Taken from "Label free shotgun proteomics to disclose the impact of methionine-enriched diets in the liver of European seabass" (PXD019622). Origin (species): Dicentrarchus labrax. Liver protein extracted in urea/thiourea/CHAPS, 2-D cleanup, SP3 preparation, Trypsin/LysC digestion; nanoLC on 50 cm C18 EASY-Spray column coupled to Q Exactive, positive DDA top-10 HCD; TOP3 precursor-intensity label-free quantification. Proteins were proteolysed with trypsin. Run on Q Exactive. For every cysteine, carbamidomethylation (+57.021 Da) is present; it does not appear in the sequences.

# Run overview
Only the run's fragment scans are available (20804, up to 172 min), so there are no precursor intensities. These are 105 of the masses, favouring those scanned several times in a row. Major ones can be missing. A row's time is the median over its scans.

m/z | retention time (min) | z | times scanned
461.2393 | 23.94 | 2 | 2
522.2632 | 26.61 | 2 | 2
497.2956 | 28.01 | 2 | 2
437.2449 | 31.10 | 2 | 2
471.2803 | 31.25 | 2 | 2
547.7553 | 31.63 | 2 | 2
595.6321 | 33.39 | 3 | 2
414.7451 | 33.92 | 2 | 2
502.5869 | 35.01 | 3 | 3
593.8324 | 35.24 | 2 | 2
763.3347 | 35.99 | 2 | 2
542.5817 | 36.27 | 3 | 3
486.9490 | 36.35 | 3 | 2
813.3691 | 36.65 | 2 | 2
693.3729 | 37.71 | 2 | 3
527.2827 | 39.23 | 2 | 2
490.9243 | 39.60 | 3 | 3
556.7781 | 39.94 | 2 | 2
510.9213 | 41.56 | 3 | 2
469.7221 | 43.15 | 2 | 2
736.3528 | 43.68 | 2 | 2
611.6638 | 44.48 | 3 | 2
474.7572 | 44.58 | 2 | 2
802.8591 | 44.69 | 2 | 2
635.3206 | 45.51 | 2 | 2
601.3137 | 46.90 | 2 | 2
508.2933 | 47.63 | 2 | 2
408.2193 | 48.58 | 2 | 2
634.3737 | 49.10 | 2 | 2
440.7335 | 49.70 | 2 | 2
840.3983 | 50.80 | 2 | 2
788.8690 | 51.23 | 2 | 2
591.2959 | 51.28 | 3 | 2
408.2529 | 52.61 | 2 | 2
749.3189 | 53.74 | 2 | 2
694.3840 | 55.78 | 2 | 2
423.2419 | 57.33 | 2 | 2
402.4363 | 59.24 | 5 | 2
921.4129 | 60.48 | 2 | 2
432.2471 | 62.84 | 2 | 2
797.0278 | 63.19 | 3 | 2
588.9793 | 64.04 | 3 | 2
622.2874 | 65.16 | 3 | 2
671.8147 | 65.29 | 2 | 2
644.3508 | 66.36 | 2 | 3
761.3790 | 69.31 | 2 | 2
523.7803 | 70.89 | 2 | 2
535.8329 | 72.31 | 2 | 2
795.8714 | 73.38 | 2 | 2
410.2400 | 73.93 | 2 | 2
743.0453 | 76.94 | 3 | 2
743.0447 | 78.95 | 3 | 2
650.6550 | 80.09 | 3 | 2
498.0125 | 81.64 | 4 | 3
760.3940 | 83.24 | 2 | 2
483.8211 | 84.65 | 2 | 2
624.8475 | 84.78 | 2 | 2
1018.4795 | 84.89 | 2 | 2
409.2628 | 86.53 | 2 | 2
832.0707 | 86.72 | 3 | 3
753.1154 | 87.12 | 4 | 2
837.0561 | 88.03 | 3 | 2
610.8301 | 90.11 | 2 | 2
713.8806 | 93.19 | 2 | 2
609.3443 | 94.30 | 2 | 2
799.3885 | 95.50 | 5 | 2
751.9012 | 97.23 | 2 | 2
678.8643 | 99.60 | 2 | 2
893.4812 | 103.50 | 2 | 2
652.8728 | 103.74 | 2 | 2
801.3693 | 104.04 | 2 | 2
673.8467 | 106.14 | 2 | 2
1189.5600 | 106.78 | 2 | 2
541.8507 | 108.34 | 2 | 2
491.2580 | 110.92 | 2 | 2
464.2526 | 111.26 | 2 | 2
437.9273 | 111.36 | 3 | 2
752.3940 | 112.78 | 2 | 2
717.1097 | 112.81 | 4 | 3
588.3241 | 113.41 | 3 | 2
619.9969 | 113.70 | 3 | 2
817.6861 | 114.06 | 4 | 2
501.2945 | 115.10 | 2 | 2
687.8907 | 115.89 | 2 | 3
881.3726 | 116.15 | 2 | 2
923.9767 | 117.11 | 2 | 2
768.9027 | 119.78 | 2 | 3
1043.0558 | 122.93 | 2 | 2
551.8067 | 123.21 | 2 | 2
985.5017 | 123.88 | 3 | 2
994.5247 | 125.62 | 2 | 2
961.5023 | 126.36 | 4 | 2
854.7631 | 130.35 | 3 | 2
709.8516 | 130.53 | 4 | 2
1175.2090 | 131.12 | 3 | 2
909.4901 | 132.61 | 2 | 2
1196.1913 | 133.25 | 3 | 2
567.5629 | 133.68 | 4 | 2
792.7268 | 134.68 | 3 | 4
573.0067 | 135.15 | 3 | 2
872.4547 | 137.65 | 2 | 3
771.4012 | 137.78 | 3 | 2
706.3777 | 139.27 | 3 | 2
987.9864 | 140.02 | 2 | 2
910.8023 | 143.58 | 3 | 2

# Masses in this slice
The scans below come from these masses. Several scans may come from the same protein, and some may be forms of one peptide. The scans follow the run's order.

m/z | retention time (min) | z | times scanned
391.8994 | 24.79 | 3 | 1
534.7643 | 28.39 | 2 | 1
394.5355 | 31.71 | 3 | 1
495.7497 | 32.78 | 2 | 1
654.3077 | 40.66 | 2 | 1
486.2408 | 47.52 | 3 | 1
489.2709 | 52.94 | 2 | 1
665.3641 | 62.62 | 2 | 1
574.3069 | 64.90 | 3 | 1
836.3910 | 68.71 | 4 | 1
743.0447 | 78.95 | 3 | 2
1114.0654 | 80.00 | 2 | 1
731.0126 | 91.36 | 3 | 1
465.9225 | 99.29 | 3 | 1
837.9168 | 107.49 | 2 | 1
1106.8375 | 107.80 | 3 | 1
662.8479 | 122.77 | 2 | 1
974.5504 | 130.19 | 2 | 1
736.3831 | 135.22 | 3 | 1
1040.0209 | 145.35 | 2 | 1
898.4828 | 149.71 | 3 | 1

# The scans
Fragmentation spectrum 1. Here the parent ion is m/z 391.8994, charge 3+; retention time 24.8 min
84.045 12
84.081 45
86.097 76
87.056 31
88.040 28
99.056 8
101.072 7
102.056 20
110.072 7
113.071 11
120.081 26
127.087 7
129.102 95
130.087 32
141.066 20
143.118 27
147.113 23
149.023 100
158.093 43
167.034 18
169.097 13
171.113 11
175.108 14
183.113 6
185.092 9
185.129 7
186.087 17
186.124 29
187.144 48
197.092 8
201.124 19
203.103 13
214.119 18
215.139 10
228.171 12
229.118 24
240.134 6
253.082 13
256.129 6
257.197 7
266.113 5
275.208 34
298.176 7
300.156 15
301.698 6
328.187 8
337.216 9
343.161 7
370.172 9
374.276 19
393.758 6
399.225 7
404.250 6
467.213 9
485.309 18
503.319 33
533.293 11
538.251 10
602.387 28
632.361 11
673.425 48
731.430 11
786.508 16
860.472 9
What each peak is: y1 at 147.113 | y2 at 275.208 | y3 at 374.276 | y4 at 503.319 | y5 at 602.387 | y5²⁺ at 301.698 | y6 at 673.425 | y6²⁺ at 337.216 | y7 at 786.508 | y7²⁺ at 393.758 | b2 at 186.087 | y1-H2O at 129.102 | y1-NH3 at 130.087 | y2-H2O at 257.197 | y4-H2O at 485.309 | b4-H2O at 370.172 | a1 at 87.056 | a2 at 158.093 | AVE internal at 300.156 | VEV internal at 328.187 | AVEV internal at 399.225 | imm. E-H2O at 84.045 | imm. K-NH3 at 84.081 | imm. L/I at 86.097 | imm. E at 102.056
First choice: NATTIAVEVKK
Posterior probability: 99%
Also possible: none found
Source protein: Vigilin (hdlbpa, A0A8C4IMB9)

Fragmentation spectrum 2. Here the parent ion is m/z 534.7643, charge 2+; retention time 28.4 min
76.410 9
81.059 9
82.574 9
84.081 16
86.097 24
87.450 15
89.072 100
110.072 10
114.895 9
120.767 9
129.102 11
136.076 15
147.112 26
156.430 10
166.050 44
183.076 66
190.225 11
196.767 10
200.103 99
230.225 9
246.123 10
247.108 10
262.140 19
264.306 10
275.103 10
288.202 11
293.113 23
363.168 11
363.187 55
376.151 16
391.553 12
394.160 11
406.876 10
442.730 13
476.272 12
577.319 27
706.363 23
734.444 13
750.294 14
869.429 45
What each peak is: y1 at 147.112 | y2 at 262.140 | y3 at 363.187 | y4 at 476.272 | y5 at 577.319 | y6 at 706.363 | y7 at 869.429 | b2 at 200.103 | b3 at 363.168 | y1-H2O at 129.102 | b2-NH3 at 183.076 | YE-H2O internal at 275.103 | YE internal at 293.113 | YET-H2O internal at 376.151 | YET internal at 394.160 | imm. K-NH3 at 84.081 | imm. L/I at 86.097 | imm. Y at 136.076
First choice: AQYETITDK
Posterior probability: 99%
Also possible: none found
Source protein: Keratin 93 (krt94, A0A8C4ILG3) (or a close relative)

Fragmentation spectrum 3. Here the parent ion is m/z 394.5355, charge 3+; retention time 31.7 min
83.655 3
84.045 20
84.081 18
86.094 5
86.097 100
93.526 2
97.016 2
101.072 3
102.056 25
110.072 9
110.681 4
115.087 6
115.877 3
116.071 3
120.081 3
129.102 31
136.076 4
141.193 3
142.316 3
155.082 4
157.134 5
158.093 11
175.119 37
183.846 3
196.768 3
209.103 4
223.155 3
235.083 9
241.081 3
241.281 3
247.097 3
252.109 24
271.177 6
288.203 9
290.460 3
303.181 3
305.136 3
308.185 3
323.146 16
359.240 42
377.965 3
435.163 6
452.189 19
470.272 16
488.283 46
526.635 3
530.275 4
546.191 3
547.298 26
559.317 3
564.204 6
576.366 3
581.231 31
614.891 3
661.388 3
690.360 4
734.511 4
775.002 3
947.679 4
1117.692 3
What each peak is: y1 at 175.119 | y2 at 288.203 | y3 at 359.240 | y4 at 488.283 | b2 at 252.109 | b3 at 323.146 | b4 at 452.189 | b5 at 581.231 | y1-NH3 at 158.093 | y2-NH3 at 271.177 | y4-H2O at 470.272 | b2-NH3 at 235.083 | b3-H2O at 305.136 | b4-NH3 at 435.163 | b5-NH3 at 564.204 | HA internal at 209.103 | imm. E-H2O at 84.045 | imm. L/I at 86.097 | imm. E at 102.056 | imm. H at 110.072
First choice: NHAEELEALR
Posterior probability: 99%
Also possible: none found
Source protein: Keratin 93 (krt94, A0A8C4ILG3) (or a close relative)

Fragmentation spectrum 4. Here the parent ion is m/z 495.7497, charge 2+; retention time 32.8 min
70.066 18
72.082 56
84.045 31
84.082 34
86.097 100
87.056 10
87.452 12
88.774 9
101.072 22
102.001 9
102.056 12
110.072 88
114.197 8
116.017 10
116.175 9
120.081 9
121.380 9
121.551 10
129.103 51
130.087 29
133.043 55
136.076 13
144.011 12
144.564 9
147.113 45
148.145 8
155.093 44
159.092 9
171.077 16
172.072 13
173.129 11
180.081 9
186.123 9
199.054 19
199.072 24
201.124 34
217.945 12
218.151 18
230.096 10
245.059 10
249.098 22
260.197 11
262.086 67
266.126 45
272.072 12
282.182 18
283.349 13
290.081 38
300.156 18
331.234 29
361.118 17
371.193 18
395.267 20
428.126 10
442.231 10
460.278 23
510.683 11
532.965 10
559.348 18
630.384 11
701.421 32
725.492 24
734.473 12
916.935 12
What each peak is: y1 at 147.113 | y2 at 260.197 | y3 at 331.234 | y4 at 460.278 | y5 at 559.348 | y6 at 630.384 | y7 at 701.421 | b2 at 290.081 | b3 at 361.118 | y1-H2O at 129.103 | y1-NH3 at 130.087 | b2-H2O at 272.072 | a1 at 133.043 | a2 at 262.086 | AVE internal at 300.156 | EAAV internal at 371.193 | imm. V at 72.082 | imm. E-H2O at 84.045 | imm. K-NH3 at 84.082 | imm. L/I at 86.097 | imm. E at 102.056
First choice: CEAAVEALK
Posterior probability: 99%
Also possible: none found
Source protein: Vigilin (hdlbpa, A0A8C4IMB9)

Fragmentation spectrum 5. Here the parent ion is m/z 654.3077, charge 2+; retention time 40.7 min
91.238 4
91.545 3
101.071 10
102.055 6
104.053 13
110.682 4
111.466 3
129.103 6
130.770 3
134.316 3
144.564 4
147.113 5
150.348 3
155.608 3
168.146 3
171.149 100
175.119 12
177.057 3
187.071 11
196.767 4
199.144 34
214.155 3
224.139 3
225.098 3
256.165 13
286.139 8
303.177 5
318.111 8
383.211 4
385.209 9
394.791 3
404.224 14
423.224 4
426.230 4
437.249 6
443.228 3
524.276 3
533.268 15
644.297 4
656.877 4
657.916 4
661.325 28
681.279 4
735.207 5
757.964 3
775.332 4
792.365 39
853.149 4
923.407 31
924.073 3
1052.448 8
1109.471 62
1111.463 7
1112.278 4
What each peak is: y1 at 175.119 | y3 at 303.177 | y4 at 404.224 | y5 at 533.268 | y6 at 661.325 | y7 at 792.365 | y8 at 923.407 | y9 at 1052.448 | y10 at 1109.471 | b2 at 199.144 | b3 at 256.165 | b4 at 385.209 | y6-NH3 at 644.297 | a2 at 171.149 | GE internal at 187.071 | VGE internal at 286.139 | GEM internal at 318.111 | imm. Q at 101.071 | imm. E at 102.055 | imm. M at 104.053
First choice: VVGEMMQETGAR
Posterior probability: 99%
Also possible: none found
Source protein: Vigilin (hdlbpa, A0A8C4IMB9)

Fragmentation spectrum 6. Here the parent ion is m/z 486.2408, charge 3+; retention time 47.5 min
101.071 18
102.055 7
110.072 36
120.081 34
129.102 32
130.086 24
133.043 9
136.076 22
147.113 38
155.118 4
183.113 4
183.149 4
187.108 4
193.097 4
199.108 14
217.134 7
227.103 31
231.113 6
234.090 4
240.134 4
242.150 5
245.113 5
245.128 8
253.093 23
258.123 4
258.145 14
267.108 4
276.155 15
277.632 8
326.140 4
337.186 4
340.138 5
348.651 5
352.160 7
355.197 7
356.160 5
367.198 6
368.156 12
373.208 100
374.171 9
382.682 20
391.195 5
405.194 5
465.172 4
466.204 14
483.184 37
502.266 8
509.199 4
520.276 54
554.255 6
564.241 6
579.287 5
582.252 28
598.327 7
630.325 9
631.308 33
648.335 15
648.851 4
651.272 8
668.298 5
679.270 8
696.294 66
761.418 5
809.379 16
What each peak is: y1 at 147.113 | y2 at 276.155 | y3 at 373.208 | y3²⁺ at 187.108 | y4 at 520.276 | y5 at 648.335 | y6 at 761.418 | b3 at 368.156 | b4 at 483.184 | b5 at 582.252 | b6 at 696.294 | b6²⁺ at 348.651 | b7 at 809.379 | b7²⁺ at 405.194 | y1-H2O at 129.102 | y1-NH3 at 130.086 | y2-H2O at 258.145 | y3-H2O at 355.197 | y4-H2O at 502.266 | y5-H2O at 630.325 | y5-NH3 at 631.308 | b4-H2O at 465.172 | b5-H2O at 564.241 | b6-NH3 at 679.270 | b6-NH3²⁺ at 340.138 | a5 at 554.255 | a6 at 668.298 | PE-CO internal at 199.108 | FP-CO internal at 217.134 | PE internal at 227.103 | IQ internal at 242.150 | FP internal at 245.128 | HD internal at 253.093 | EH internal at 267.108 | HDV internal at 352.160 | FPE-H2O internal at 356.160 | FPE internal at 374.171 | HDVN internal at 466.204 | imm. Q at 101.071 | imm. E at 102.055 | imm. H at 110.072 | imm. F at 120.081
First choice: TEHDVNIQFPEK
Posterior probability: 99%
Also possible: none found
Source protein: Vigilin (hdlbpa, A0A8C4IMB9)

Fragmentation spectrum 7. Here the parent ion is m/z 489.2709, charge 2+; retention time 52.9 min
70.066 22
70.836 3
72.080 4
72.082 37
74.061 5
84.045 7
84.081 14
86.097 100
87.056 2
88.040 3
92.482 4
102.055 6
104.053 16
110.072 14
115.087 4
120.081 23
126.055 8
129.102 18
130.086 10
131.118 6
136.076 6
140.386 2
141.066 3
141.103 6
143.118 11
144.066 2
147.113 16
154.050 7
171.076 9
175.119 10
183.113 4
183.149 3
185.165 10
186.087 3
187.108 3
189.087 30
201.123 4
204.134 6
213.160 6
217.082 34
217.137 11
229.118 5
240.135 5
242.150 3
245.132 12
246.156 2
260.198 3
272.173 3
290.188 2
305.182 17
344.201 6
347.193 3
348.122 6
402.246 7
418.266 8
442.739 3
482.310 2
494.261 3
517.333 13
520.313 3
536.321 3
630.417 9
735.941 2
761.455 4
What each peak is: y1 at 147.113 | y2 at 204.134 | y3 at 305.182 | y4 at 418.266 | y5 at 517.333 | y6 at 630.417 | y7 at 761.455 | b2 at 217.082 | b3 at 348.122 | y1-H2O at 129.102 | y1-NH3 at 130.086 | y2-NH3 at 187.108 | y4-NH3²⁺ at 201.123 | a2 at 189.087 | IV-CO internal at 185.165 | IV internal at 213.160 | MI-CO internal at 217.137 | MI internal at 245.132 | MIV internal at 344.201 | imm. V at 72.082 | imm. T at 74.061 | imm. E-H2O at 84.045 | imm. K-NH3 at 84.081 | imm. L/I at 86.097 | imm. E at 102.055 | imm. M at 104.053
First choice: SEMIVITGK
Posterior probability: 99%
Also possible: none found
Source protein: Vigilin (hdlbpa, A0A8C4IMB9)

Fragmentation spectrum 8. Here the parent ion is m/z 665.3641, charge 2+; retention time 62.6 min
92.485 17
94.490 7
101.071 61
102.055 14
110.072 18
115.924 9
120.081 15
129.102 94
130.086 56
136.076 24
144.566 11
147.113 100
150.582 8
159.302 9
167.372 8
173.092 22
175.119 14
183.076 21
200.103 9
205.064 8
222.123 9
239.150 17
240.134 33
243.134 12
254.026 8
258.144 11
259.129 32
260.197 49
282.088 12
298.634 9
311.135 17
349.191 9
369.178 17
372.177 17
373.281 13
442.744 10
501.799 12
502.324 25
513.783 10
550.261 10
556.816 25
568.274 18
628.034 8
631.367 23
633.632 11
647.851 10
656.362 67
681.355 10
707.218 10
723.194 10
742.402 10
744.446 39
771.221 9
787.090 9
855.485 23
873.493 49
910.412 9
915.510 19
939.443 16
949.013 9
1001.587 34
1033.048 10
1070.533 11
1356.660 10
What each peak is: y1 at 147.113 | y2 at 260.197 | y3 at 373.281 | y4 at 502.324 | y5 at 631.367 | y6 at 744.446 | y7 at 873.493 | y8 at 1001.587 | b9 at 1070.533 | y1-H2O at 129.102 | y1-NH3 at 130.086 | y7-H2O at 855.485 | y9-NH3²⁺ at 556.816 | b2-H2O at 183.076 | b3-H2O at 311.135 | b5-H2O at 568.274 | b6-H2O at 681.355 | b8-H2O at 939.443 | a1 at 102.055 | a2 at 173.092 | precursor-H2O²⁺ at 656.362 | AQ internal at 200.103 | KE-H2O internal at 240.134 | EL internal at 243.134 | KE internal at 258.144 | ELE internal at 372.177 | imm. Q at 101.071
First choice: EAQKELEELIK
Posterior probability: 99%
Also possible: none found
Source protein: Vigilin (hdlbpa, A0A8C4IMB9)

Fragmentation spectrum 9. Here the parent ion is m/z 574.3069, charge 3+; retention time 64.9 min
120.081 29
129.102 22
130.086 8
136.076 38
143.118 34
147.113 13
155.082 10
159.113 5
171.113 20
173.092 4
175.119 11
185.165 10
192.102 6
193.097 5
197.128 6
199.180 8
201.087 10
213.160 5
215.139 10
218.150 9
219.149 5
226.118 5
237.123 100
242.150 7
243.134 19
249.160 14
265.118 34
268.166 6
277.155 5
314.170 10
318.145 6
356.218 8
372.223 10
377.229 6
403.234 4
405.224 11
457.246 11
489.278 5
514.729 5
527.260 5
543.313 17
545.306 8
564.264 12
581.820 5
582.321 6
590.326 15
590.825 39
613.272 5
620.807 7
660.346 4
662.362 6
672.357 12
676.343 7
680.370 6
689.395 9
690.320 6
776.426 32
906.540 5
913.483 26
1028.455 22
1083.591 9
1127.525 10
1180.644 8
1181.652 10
What each peak is: y1 at 175.119 | y5 at 489.278 | y6 at 590.326 | y7 at 689.395 | y8 at 776.426 | y9 at 913.483 | y9²⁺ at 457.246 | y11 at 1083.591 | y12 at 1180.644 | y12²⁺ at 590.825 | y13²⁺ at 672.357 | b2 at 265.118 | y12-H2O²⁺ at 581.820 | a2 at 237.123 | GI-CO internal at 143.118 | PG internal at 155.082 | GI internal at 171.113 | YI-CO internal at 249.160 | PGI internal at 268.166 | YI internal at 277.155 | YPG internal at 318.145 | PGIH internal at 405.224 | imm. Y at 136.076 | y12-H2O²⁺ M+1 at 582.321 | y12 M+1 at 1181.652
First choice: TYIYPGIHSVTVGGTR
Posterior probability: 99%
Also possible: none found
Source protein: D-aspartate oxidase (ddo, A0A8P4K922)

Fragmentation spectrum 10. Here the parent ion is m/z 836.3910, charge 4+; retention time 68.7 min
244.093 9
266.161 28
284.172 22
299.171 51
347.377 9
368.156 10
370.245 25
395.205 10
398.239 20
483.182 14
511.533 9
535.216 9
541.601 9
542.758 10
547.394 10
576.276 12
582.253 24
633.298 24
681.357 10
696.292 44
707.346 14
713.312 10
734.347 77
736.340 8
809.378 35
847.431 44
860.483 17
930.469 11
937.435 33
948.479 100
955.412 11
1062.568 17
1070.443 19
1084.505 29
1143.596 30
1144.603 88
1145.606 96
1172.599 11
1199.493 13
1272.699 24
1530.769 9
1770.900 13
Against scan 6, the neutral mass is about 1885.83 Da heavier. Shared peaks include scan 6's b3, b4, b5, b6 and b7.
What each peak is: y2 at 284.172 | y4 at 576.276 | y5 at 633.298 | y6 at 734.347 | y7 at 847.431 | y8 at 948.479 | b3 at 368.156 | b4 at 483.182 | b5 at 582.253 | b6 at 696.292 | b7 at 809.378 | b8 at 937.435 | b9 at 1084.505 | b9²⁺ at 542.758 | y2-H2O at 266.161 | y3-H2O at 395.205 | y8-H2O at 930.469 | y10-NH3 at 1172.599 | EN internal at 244.093 | PEKNDE internal at 713.312
First choice: TEHDVNIQFPEKNDENQDQITITGYEHK
Posterior probability: 90%
Also possible: none found
Source protein: Vigilin (hdlbpa, A0A8C4IMB9)
Likely interfering peptide: IANVKPADLGVDITSR, charge 2, m/z 834.97; its peaks: b3 at 299.171 | b4 at 398.239 | y8 at 860.483 | y11 at 1143.596

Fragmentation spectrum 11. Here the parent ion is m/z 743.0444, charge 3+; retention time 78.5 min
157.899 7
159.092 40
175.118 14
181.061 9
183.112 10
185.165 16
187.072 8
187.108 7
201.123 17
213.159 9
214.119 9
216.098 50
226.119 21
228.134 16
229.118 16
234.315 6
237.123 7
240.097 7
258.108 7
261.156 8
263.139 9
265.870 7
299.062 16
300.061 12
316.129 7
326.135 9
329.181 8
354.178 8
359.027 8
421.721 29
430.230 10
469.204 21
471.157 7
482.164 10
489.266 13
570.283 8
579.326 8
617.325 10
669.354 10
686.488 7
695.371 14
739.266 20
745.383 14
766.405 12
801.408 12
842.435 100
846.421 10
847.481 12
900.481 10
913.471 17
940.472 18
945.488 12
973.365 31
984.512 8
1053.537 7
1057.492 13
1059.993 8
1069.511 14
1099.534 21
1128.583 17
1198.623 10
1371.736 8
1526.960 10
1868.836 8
What each peak is: y2 at 261.156 | y4 at 489.266 | y5 at 617.325 | y6 at 745.383 | y7 at 842.435 | y7²⁺ at 421.721 | y8 at 913.471 | y9 at 984.512 | y10 at 1099.534 | b2 at 216.098 | b3 at 329.181 | b4 at 430.230 | b8 at 801.408 | b9 at 900.481 | b11 at 1128.583 | b6-H2O at 570.283 | b7-H2O at 669.354 | DAA internal at 258.108 | PQQ internal at 354.178 | PQQD internal at 469.204
First choice: SQLTGTVNVEVDAAPQQDLNK
Posterior probability: 99%
Also possible: none found
Source protein: Keratin 93 (krt94, A0A8C4ILG3) (or a close relative)

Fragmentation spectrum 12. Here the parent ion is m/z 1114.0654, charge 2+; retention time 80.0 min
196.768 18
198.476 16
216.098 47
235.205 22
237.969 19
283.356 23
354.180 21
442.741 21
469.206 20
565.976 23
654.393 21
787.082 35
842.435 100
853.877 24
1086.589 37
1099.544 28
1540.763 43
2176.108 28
Same neutral mass as scan 11, at another charge. Shared peaks include scan 11's b2, y7 and y10.
What each peak is: y7 at 842.435 | y10 at 1099.544 | y14 at 1540.763 | b2 at 216.098 | PQQ internal at 354.180 | PQQD internal at 469.206
First choice: SQLTGTVNVEVDAAPQQDLNK
Posterior probability: 60%
Also possible: none found
Source protein: Keratin 93 (krt94, A0A8C4ILG3) (or a close relative), if the peptide is right

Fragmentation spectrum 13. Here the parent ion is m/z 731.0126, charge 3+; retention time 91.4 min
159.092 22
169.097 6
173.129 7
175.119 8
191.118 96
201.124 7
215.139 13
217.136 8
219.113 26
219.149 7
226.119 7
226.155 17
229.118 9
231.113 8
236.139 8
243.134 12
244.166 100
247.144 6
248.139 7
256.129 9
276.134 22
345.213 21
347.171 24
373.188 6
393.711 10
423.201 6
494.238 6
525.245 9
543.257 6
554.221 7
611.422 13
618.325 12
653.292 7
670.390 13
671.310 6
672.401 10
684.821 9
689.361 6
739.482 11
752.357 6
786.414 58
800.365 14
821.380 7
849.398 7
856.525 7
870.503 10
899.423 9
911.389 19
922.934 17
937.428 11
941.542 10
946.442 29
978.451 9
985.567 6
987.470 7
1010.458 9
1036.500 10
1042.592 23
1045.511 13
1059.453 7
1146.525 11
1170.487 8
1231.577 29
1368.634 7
What each peak is: y2 at 244.166 | y3 at 345.213 | y5 at 618.325 | y6 at 689.361 | y7 at 786.414 | y7²⁺ at 393.711 | y8 at 946.442 | y9 at 1045.511 | y11 at 1231.577 | y12 at 1368.634 | y12²⁺ at 684.821 | y15²⁺ at 849.398 | y16²⁺ at 922.934 | b2 at 219.113 | b3 at 347.171 | b4 at 494.238 | b10 at 1146.525 | y2-H2O at 226.155 | y17-NH3²⁺ at 978.451 | a2 at 191.118 | PA internal at 169.097 | VE-CO internal at 201.124 | FV-CO internal at 219.149 | VE internal at 229.118 | FV internal at 247.144 | FQ-CO internal at 248.139 | PAS internal at 256.129 | FQ internal at 276.134 | FQF internal at 423.201 | PASWT internal at 543.257 | imm. W at 159.092
First choice: AFQFVETHGEVCPASWTPK
Posterior probability: 99%
Also possible: none found
Source protein: Thioredoxin-dependent peroxide reductase, mitochondrial (A0A8C4GLM6)

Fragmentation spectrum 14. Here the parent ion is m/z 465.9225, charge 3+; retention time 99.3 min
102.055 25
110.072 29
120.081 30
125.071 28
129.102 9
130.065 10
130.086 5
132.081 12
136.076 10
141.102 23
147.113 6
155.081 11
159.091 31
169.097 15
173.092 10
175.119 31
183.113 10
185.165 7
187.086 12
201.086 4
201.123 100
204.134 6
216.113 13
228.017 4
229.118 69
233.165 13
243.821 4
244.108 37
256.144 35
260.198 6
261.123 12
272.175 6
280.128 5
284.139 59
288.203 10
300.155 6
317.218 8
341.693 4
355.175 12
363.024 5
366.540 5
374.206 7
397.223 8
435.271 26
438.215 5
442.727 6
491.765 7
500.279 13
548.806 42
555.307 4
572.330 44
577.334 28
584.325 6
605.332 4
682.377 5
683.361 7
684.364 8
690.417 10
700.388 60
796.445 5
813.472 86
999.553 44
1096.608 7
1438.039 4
What each peak is: y1 at 175.119 | y2 at 288.203 | y3 at 435.271 | y4 at 572.330 | y5 at 700.388 | y6 at 813.472 | y7 at 999.553 | y7²⁺ at 500.279 | y8 at 1096.608 | y8²⁺ at 548.806 | y9²⁺ at 584.325 | b2 at 229.118 | b3 at 300.155 | y4-NH3 at 555.307 | y5-NH3 at 683.361 | y6-NH3 at 796.445 | y7-NH3²⁺ at 491.765 | a2 at 201.123 | AP-CO internal at 141.102 | AP internal at 169.097 | EA-CO internal at 173.092 | EA internal at 201.086 | PW-CO internal at 256.144 | PW internal at 284.139 | APW internal at 355.175 | PWL internal at 397.223 | imm. E at 102.055 | imm. H at 110.072 | imm. F at 120.081 | imm. W at 159.091
First choice: VEAPWLQHFIR
Posterior probability: 99%
Also possible: none found
Source protein: D-aspartate oxidase (ddo, A0A8P4K922)

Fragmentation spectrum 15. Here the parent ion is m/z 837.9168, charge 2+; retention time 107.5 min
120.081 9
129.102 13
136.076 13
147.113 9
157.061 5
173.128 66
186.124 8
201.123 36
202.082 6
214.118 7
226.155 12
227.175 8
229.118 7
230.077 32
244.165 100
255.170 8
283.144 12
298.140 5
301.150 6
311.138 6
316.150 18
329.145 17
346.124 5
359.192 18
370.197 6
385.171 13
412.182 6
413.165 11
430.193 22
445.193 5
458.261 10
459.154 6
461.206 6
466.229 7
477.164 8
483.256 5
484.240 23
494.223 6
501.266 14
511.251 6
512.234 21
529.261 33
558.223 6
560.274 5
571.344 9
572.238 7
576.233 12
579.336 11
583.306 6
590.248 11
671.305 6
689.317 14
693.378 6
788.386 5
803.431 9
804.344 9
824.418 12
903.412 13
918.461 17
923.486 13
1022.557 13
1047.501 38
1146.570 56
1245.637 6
What each peak is: y1 at 147.113 | y2 at 244.165 | y3 at 359.192 | y4 at 458.261 | y5 at 571.344 | y7 at 803.431 | y8 at 918.461 | y9 at 1047.501 | y10 at 1146.570 | y11 at 1245.637 | b2 at 201.123 | b3 at 316.150 | b4 at 430.193 | b5 at 529.261 | y1-H2O at 129.102 | y2-H2O at 226.155 | b3-H2O at 298.140 | b4-H2O at 412.182 | b4-NH3 at 413.165 | b5-H2O at 511.251 | b5-NH3 at 512.234 | a2 at 173.128 | a5 at 501.266 | NV-CO internal at 186.124 | DN-CO internal at 202.082 | NV internal at 214.118 | LD internal at 229.118 | DN internal at 230.077 | DNV internal at 329.145 | EDT internal at 346.124 | VEDT internal at 445.193 | DTMI internal at 461.206 | EDTM internal at 477.164
First choice: SLDNVVEDTMIVDPK
Posterior probability: 99%
Also possible: none found
Source protein: Vigilin (hdlbpa, A0A8C4IMB9)

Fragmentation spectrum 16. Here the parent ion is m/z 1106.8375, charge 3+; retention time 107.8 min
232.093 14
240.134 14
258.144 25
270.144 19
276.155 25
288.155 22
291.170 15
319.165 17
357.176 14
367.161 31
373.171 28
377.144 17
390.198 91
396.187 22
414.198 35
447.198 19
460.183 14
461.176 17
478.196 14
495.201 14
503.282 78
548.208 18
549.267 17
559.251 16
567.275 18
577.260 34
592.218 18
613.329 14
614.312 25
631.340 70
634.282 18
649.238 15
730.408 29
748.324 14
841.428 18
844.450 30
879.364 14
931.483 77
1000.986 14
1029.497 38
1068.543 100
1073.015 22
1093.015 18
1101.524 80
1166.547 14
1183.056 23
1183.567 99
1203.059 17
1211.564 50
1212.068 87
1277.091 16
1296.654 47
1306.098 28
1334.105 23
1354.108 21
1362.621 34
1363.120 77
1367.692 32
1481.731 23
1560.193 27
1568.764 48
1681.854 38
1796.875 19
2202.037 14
What each peak is: y2 at 276.155 | y3 at 390.198 | y4 at 503.282 | y5 at 631.340 | y6 at 730.408 | y7 at 844.450 | y8 at 931.483 | y9 at 1068.543 | y10 at 1183.567 | y11 at 1296.654 | y12 at 1367.692 | y13 at 1481.731 | y14 at 1568.764 | y15 at 1681.854 | y15²⁺ at 841.428 | y16 at 1796.875 | y18²⁺ at 1000.986 | y19²⁺ at 1029.497 | y20²⁺ at 1073.015 | y21 at 2202.037 | y21²⁺ at 1101.524 | y22²⁺ at 1183.056 | y23²⁺ at 1211.564 | y24²⁺ at 1277.091 | y26²⁺ at 1334.105 | y27²⁺ at 1362.621 | b3 at 288.155 | y2-H2O at 258.144 | y3-NH3 at 373.171 | y5-H2O at 613.329 | y5-NH3 at 614.312 | y10-NH3 at 1166.547 | y21-NH3²⁺ at 1093.015 | y23-NH3²⁺ at 1203.059 | y27-NH3²⁺ at 1354.108 | b3-H2O at 270.144 | b4-H2O at 357.176 | b5-H2O at 414.198 | b6-H2O at 577.260 | b7-H2O at 634.282 | b9-H2O at 748.324 | b10-H2O at 879.364 | SSG internal at 232.093 | GGFD internal at 377.144 | y23²⁺ M+1 at 1212.068 | y27²⁺ M+1 at 1363.120
First choice: TVSSGYGGGMGYGSGGFDLSNALDHSNVQLNEK
Posterior probability: 99%
Also possible: none found
Source protein: Keratin 93 (krt94, A0A8C4ILG3) (or a close relative)

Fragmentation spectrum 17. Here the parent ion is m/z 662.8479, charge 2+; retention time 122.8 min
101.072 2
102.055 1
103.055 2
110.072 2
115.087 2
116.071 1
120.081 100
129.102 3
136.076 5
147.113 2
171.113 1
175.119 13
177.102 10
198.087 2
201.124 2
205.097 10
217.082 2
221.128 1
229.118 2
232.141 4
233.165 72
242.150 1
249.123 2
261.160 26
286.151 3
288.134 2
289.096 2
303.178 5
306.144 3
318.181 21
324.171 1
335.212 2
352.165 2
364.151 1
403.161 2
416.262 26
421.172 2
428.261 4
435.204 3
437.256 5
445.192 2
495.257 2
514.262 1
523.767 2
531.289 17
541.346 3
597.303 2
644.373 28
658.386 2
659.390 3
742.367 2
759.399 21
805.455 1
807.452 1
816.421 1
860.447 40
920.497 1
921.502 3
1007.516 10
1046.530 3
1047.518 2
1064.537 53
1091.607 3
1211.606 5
What each peak is: y1 at 175.119 | y2 at 303.178 | y3 at 416.262 | y4 at 531.289 | y5 at 644.373 | y6 at 759.399 | y7 at 860.447 | y8 at 1007.516 | y9 at 1064.537 | y10 at 1211.606 | b2 at 261.160 | b3 at 318.181 | y2-NH3 at 286.151 | y4-NH3 at 514.262 | y6-NH3 at 742.367 | y8-H2O²⁺ at 495.257 | y9-H2O at 1046.530 | y9-NH3 at 1047.518 | y9-H2O²⁺ at 523.767 | y10-H2O²⁺ at 597.303 | a2 at 233.165 | FG-CO internal at 177.102 | DI-CO internal at 201.124 | FG internal at 205.097 | TD internal at 217.082 | FT-CO internal at 221.128 | DI internal at 229.118 | IQ internal at 242.150 | FT internal at 249.123 | GFT-H2O internal at 288.134 | GFT internal at 306.144 | FGF internal at 352.165 | FTD internal at 364.151 | GFTD internal at 421.172 | TDID internal at 445.192 | imm. Q at 101.072 | imm. F at 120.081
First choice: LFGFTDIDIQR
Posterior probability: 99%
Also possible: none found
Source protein: Epoxide hydrolase (ephx1, A0A8P4KJD3)

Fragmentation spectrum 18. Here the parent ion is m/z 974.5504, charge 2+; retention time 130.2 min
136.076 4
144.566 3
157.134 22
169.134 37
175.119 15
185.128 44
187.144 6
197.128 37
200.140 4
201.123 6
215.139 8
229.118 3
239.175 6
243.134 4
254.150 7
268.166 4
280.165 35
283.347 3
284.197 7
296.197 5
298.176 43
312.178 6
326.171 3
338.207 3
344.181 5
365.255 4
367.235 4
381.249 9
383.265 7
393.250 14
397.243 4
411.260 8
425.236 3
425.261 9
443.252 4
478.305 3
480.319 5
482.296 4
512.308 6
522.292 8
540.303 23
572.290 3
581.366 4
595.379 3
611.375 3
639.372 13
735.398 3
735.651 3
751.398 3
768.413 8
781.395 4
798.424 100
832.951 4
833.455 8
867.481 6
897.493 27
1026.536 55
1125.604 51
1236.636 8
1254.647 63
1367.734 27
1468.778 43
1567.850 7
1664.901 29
What each peak is: y1 at 175.119 | y2 at 312.178 | y3 at 425.261 | y6 at 798.424 | y7 at 897.493 | y8 at 1026.536 | y9 at 1125.604 | y10 at 1254.647 | y11 at 1367.734 | y12 at 1468.778 | y13 at 1567.850 | y14 at 1664.901 | y14²⁺ at 832.951 | b2 at 185.128 | b3 at 284.197 | b4 at 381.249 | b5 at 480.319 | b6 at 581.366 | y6-NH3 at 781.395 | y10-H2O at 1236.636 | a2 at 157.134 | VP-CO internal at 169.134 | TI-CO internal at 187.144 | VP internal at 197.128 | VT internal at 201.123 | TI internal at 215.139 | EV internal at 229.118 | IE internal at 243.134 | PVT-H2O internal at 280.165 | VPV internal at 296.197 | PVT internal at 298.176 | EVP internal at 326.171 | TIE internal at 344.181 | VPVT internal at 397.243 | PVTI internal at 411.260 | VEVP internal at 425.236 | VTIE internal at 443.252 | PVTIE internal at 540.303 | PVTIEV internal at 639.372 | y14²⁺ M+1 at 833.455
First choice: ALVPVTIEVEVPFELHR
Posterior probability: 99%
Also possible: none found
Source protein: Vigilin (hdlbpa, A0A8C4IMB9)

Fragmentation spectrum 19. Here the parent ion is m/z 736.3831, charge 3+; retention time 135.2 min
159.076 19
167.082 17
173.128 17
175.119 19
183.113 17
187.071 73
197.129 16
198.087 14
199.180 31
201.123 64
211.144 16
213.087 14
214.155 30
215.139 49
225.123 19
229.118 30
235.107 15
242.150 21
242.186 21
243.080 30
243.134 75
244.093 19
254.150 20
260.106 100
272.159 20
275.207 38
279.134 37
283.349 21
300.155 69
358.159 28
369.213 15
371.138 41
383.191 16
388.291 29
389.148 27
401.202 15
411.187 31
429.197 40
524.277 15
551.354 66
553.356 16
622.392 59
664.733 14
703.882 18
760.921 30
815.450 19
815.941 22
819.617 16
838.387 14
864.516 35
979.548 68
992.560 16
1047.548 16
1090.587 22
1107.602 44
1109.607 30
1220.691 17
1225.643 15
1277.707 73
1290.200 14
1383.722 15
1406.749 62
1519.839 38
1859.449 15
What each peak is: y2 at 275.207 | y3 at 388.291 | y4 at 551.354 | y5 at 622.392 | y7 at 864.516 | y8 at 979.548 | y9 at 1107.602 | y10 at 1220.691 | y11 at 1277.707 | y12 at 1406.749 | y12²⁺ at 703.882 | y13 at 1519.839 | b2 at 187.071 | b3 at 300.155 | b4 at 429.197 | y14-H2O²⁺ at 815.450 | y14-NH3²⁺ at 815.941 | b4-H2O at 411.187 | a2 at 159.076 | a3 at 272.159 | a4 at 401.202 | DL-CO internal at 201.123 | QI-CO internal at 214.155 | LE-CO internal at 215.139 | LE-H2O internal at 225.123 | DL internal at 229.118 | AY internal at 235.107 | QI internal at 242.150 | LK internal at 242.186 | LE internal at 243.134 | QD internal at 244.093 | MQ internal at 260.106 | DLE internal at 358.159 | EMQ-H2O internal at 371.138 | EMQ internal at 389.148
First choice: ADLEMQIEGLQDELAYLKK
Posterior probability: 99%
Also possible: none found
Source protein: Keratin 93 (krt94, A0A8C4ILG3) (or a close relative)

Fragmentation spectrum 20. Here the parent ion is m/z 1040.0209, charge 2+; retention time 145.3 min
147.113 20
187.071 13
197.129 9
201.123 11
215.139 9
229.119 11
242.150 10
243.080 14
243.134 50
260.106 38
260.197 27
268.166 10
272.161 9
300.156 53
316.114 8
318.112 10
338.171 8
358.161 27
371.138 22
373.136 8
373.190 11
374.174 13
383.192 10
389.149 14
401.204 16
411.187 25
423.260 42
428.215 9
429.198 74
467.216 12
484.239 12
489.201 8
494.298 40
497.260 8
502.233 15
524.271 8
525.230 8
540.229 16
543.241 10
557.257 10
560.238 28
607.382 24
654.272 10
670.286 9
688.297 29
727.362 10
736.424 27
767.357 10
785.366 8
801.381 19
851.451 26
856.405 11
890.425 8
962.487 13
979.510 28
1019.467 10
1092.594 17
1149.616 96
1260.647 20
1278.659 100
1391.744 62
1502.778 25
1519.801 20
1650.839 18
Against scan 19, the neutral mass is about 128.10 Da lighter. Shared peaks include that scan's b2, b3 and b4. Shifted by that mass: scan 19's y2 to 147.113 (y1 here), y3 to 260.197 (y2 here), y4 to 423.260 (y3 here), y5 to 494.298 (y4 here), y7 to 736.424 (y6 here).
What each peak is: y1 at 147.113 | y2 at 260.197 | y3 at 423.260 | y4 at 494.298 | y5 at 607.382 | y6 at 736.424 | y7 at 851.451 | y8 at 979.510 | y9 at 1092.594 | y10 at 1149.616 | y11 at 1278.659 | y12 at 1391.744 | y13 at 1519.801 | y14 at 1650.839 | b2 at 187.071 | b3 at 300.156 | b4 at 429.198 | b5 at 560.238 | b6 at 688.297 | b7 at 801.381 | y8-NH3 at 962.487 | y11-H2O at 1260.647 | y13-NH3 at 1502.778 | b4-H2O at 411.187 | b6-H2O at 670.286 | a3 at 272.161 | a4 at 401.204 | DL-CO internal at 201.123 | LE-CO internal at 215.139 | DL internal at 229.119 | QI internal at 242.150 | LE internal at 243.134 | MQ internal at 260.106 | DLE internal at 358.161 | EMQ-H2O internal at 371.138 | QDE internal at 373.136 | MQI internal at 373.190 | LEM internal at 374.174 | EMQ internal at 389.149 | QIEG internal at 428.215 | DLEM internal at 489.201 | LEMQ internal at 502.233
First choice: ADLEMQIEGLQDELAYLK
Posterior probability: 99%
Also possible: none found
Source protein: Keratin 93 (krt94, A0A8C4ILG3) (or a close relative)

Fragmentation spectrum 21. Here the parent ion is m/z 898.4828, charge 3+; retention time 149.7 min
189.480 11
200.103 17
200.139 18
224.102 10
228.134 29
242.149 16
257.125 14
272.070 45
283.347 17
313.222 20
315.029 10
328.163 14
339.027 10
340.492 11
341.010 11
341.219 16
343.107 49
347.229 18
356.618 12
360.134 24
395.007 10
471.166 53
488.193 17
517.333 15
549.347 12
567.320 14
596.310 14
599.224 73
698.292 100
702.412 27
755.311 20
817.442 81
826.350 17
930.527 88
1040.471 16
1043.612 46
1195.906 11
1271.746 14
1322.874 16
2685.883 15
What each peak is: none
First choice: no confident match

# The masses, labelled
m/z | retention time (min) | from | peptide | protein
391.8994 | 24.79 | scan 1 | NATTIAVEVKK | hdlbpa
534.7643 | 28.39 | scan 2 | AQYETITDK | krt94 (or a close relative)
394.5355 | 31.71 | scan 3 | NHAEELEALR | krt94 (or a close relative)
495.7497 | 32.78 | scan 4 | CEAAVEALK | hdlbpa
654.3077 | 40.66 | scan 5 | VVGEMMQETGAR | hdlbpa
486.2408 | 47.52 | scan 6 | TEHDVNIQFPEK | hdlbpa
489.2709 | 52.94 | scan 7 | SEMIVITGK | hdlbpa
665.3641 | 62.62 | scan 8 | EAQKELEELIK | hdlbpa
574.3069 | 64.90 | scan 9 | TYIYPGIHSVTVGGTR | ddo
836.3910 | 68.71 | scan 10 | TEHDVNIQFPEKNDENQDQITITGYEHK | hdlbpa
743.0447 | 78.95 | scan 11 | SQLTGTVNVEVDAAPQQDLNK | krt94 (or a close relative)
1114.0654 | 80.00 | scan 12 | SQLTGTVNVEVDAAPQQDLNK (uncertain) | krt94 (or a close relative), if the peptide is right
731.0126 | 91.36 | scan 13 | AFQFVETHGEVCPASWTPK | Thioredoxin-dependent peroxide reductase, mitochondrial (A0A8C4GLM6)
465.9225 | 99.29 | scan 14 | VEAPWLQHFIR | ddo
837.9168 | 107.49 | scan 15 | SLDNVVEDTMIVDPK | hdlbpa
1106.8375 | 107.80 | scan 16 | TVSSGYGGGMGYGSGGFDLSNALDHSNVQLNEK | krt94 (or a close relative)
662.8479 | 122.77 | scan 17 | LFGFTDIDIQR | ephx1
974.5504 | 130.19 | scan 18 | ALVPVTIEVEVPFELHR | hdlbpa
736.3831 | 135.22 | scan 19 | ADLEMQIEGLQDELAYLKK | krt94 (or a close relative)
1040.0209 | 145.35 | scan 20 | ADLEMQIEGLQDELAYLK | krt94 (or a close relative)
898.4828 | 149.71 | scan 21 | no label | -

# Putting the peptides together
- Scans 1, 4, 5, 6, 7, 8, 10, 15 and 18: 9 peptides of Vigilin (hdlbpa, A0A8C4IMB9). These scans cover residues 242-253, 292-302, 622-630, 783-808, 957-982 and 1077-1104 of its 1280 residues.
- Scans 2, 3, 11, 16, 19 and 20: 6 peptides of Keratin 93 (krt94, A0A8C4ILG3). These scans cover residues 49-81, 198-247 and 254-262 of its 410 residues. Scan 12 may belong here too.
- Scans 9 and 14: 2 peptides of D-aspartate oxidase (ddo, A0A8P4K922). These scans cover residues 206-216 and 222-237 of its 338 residues.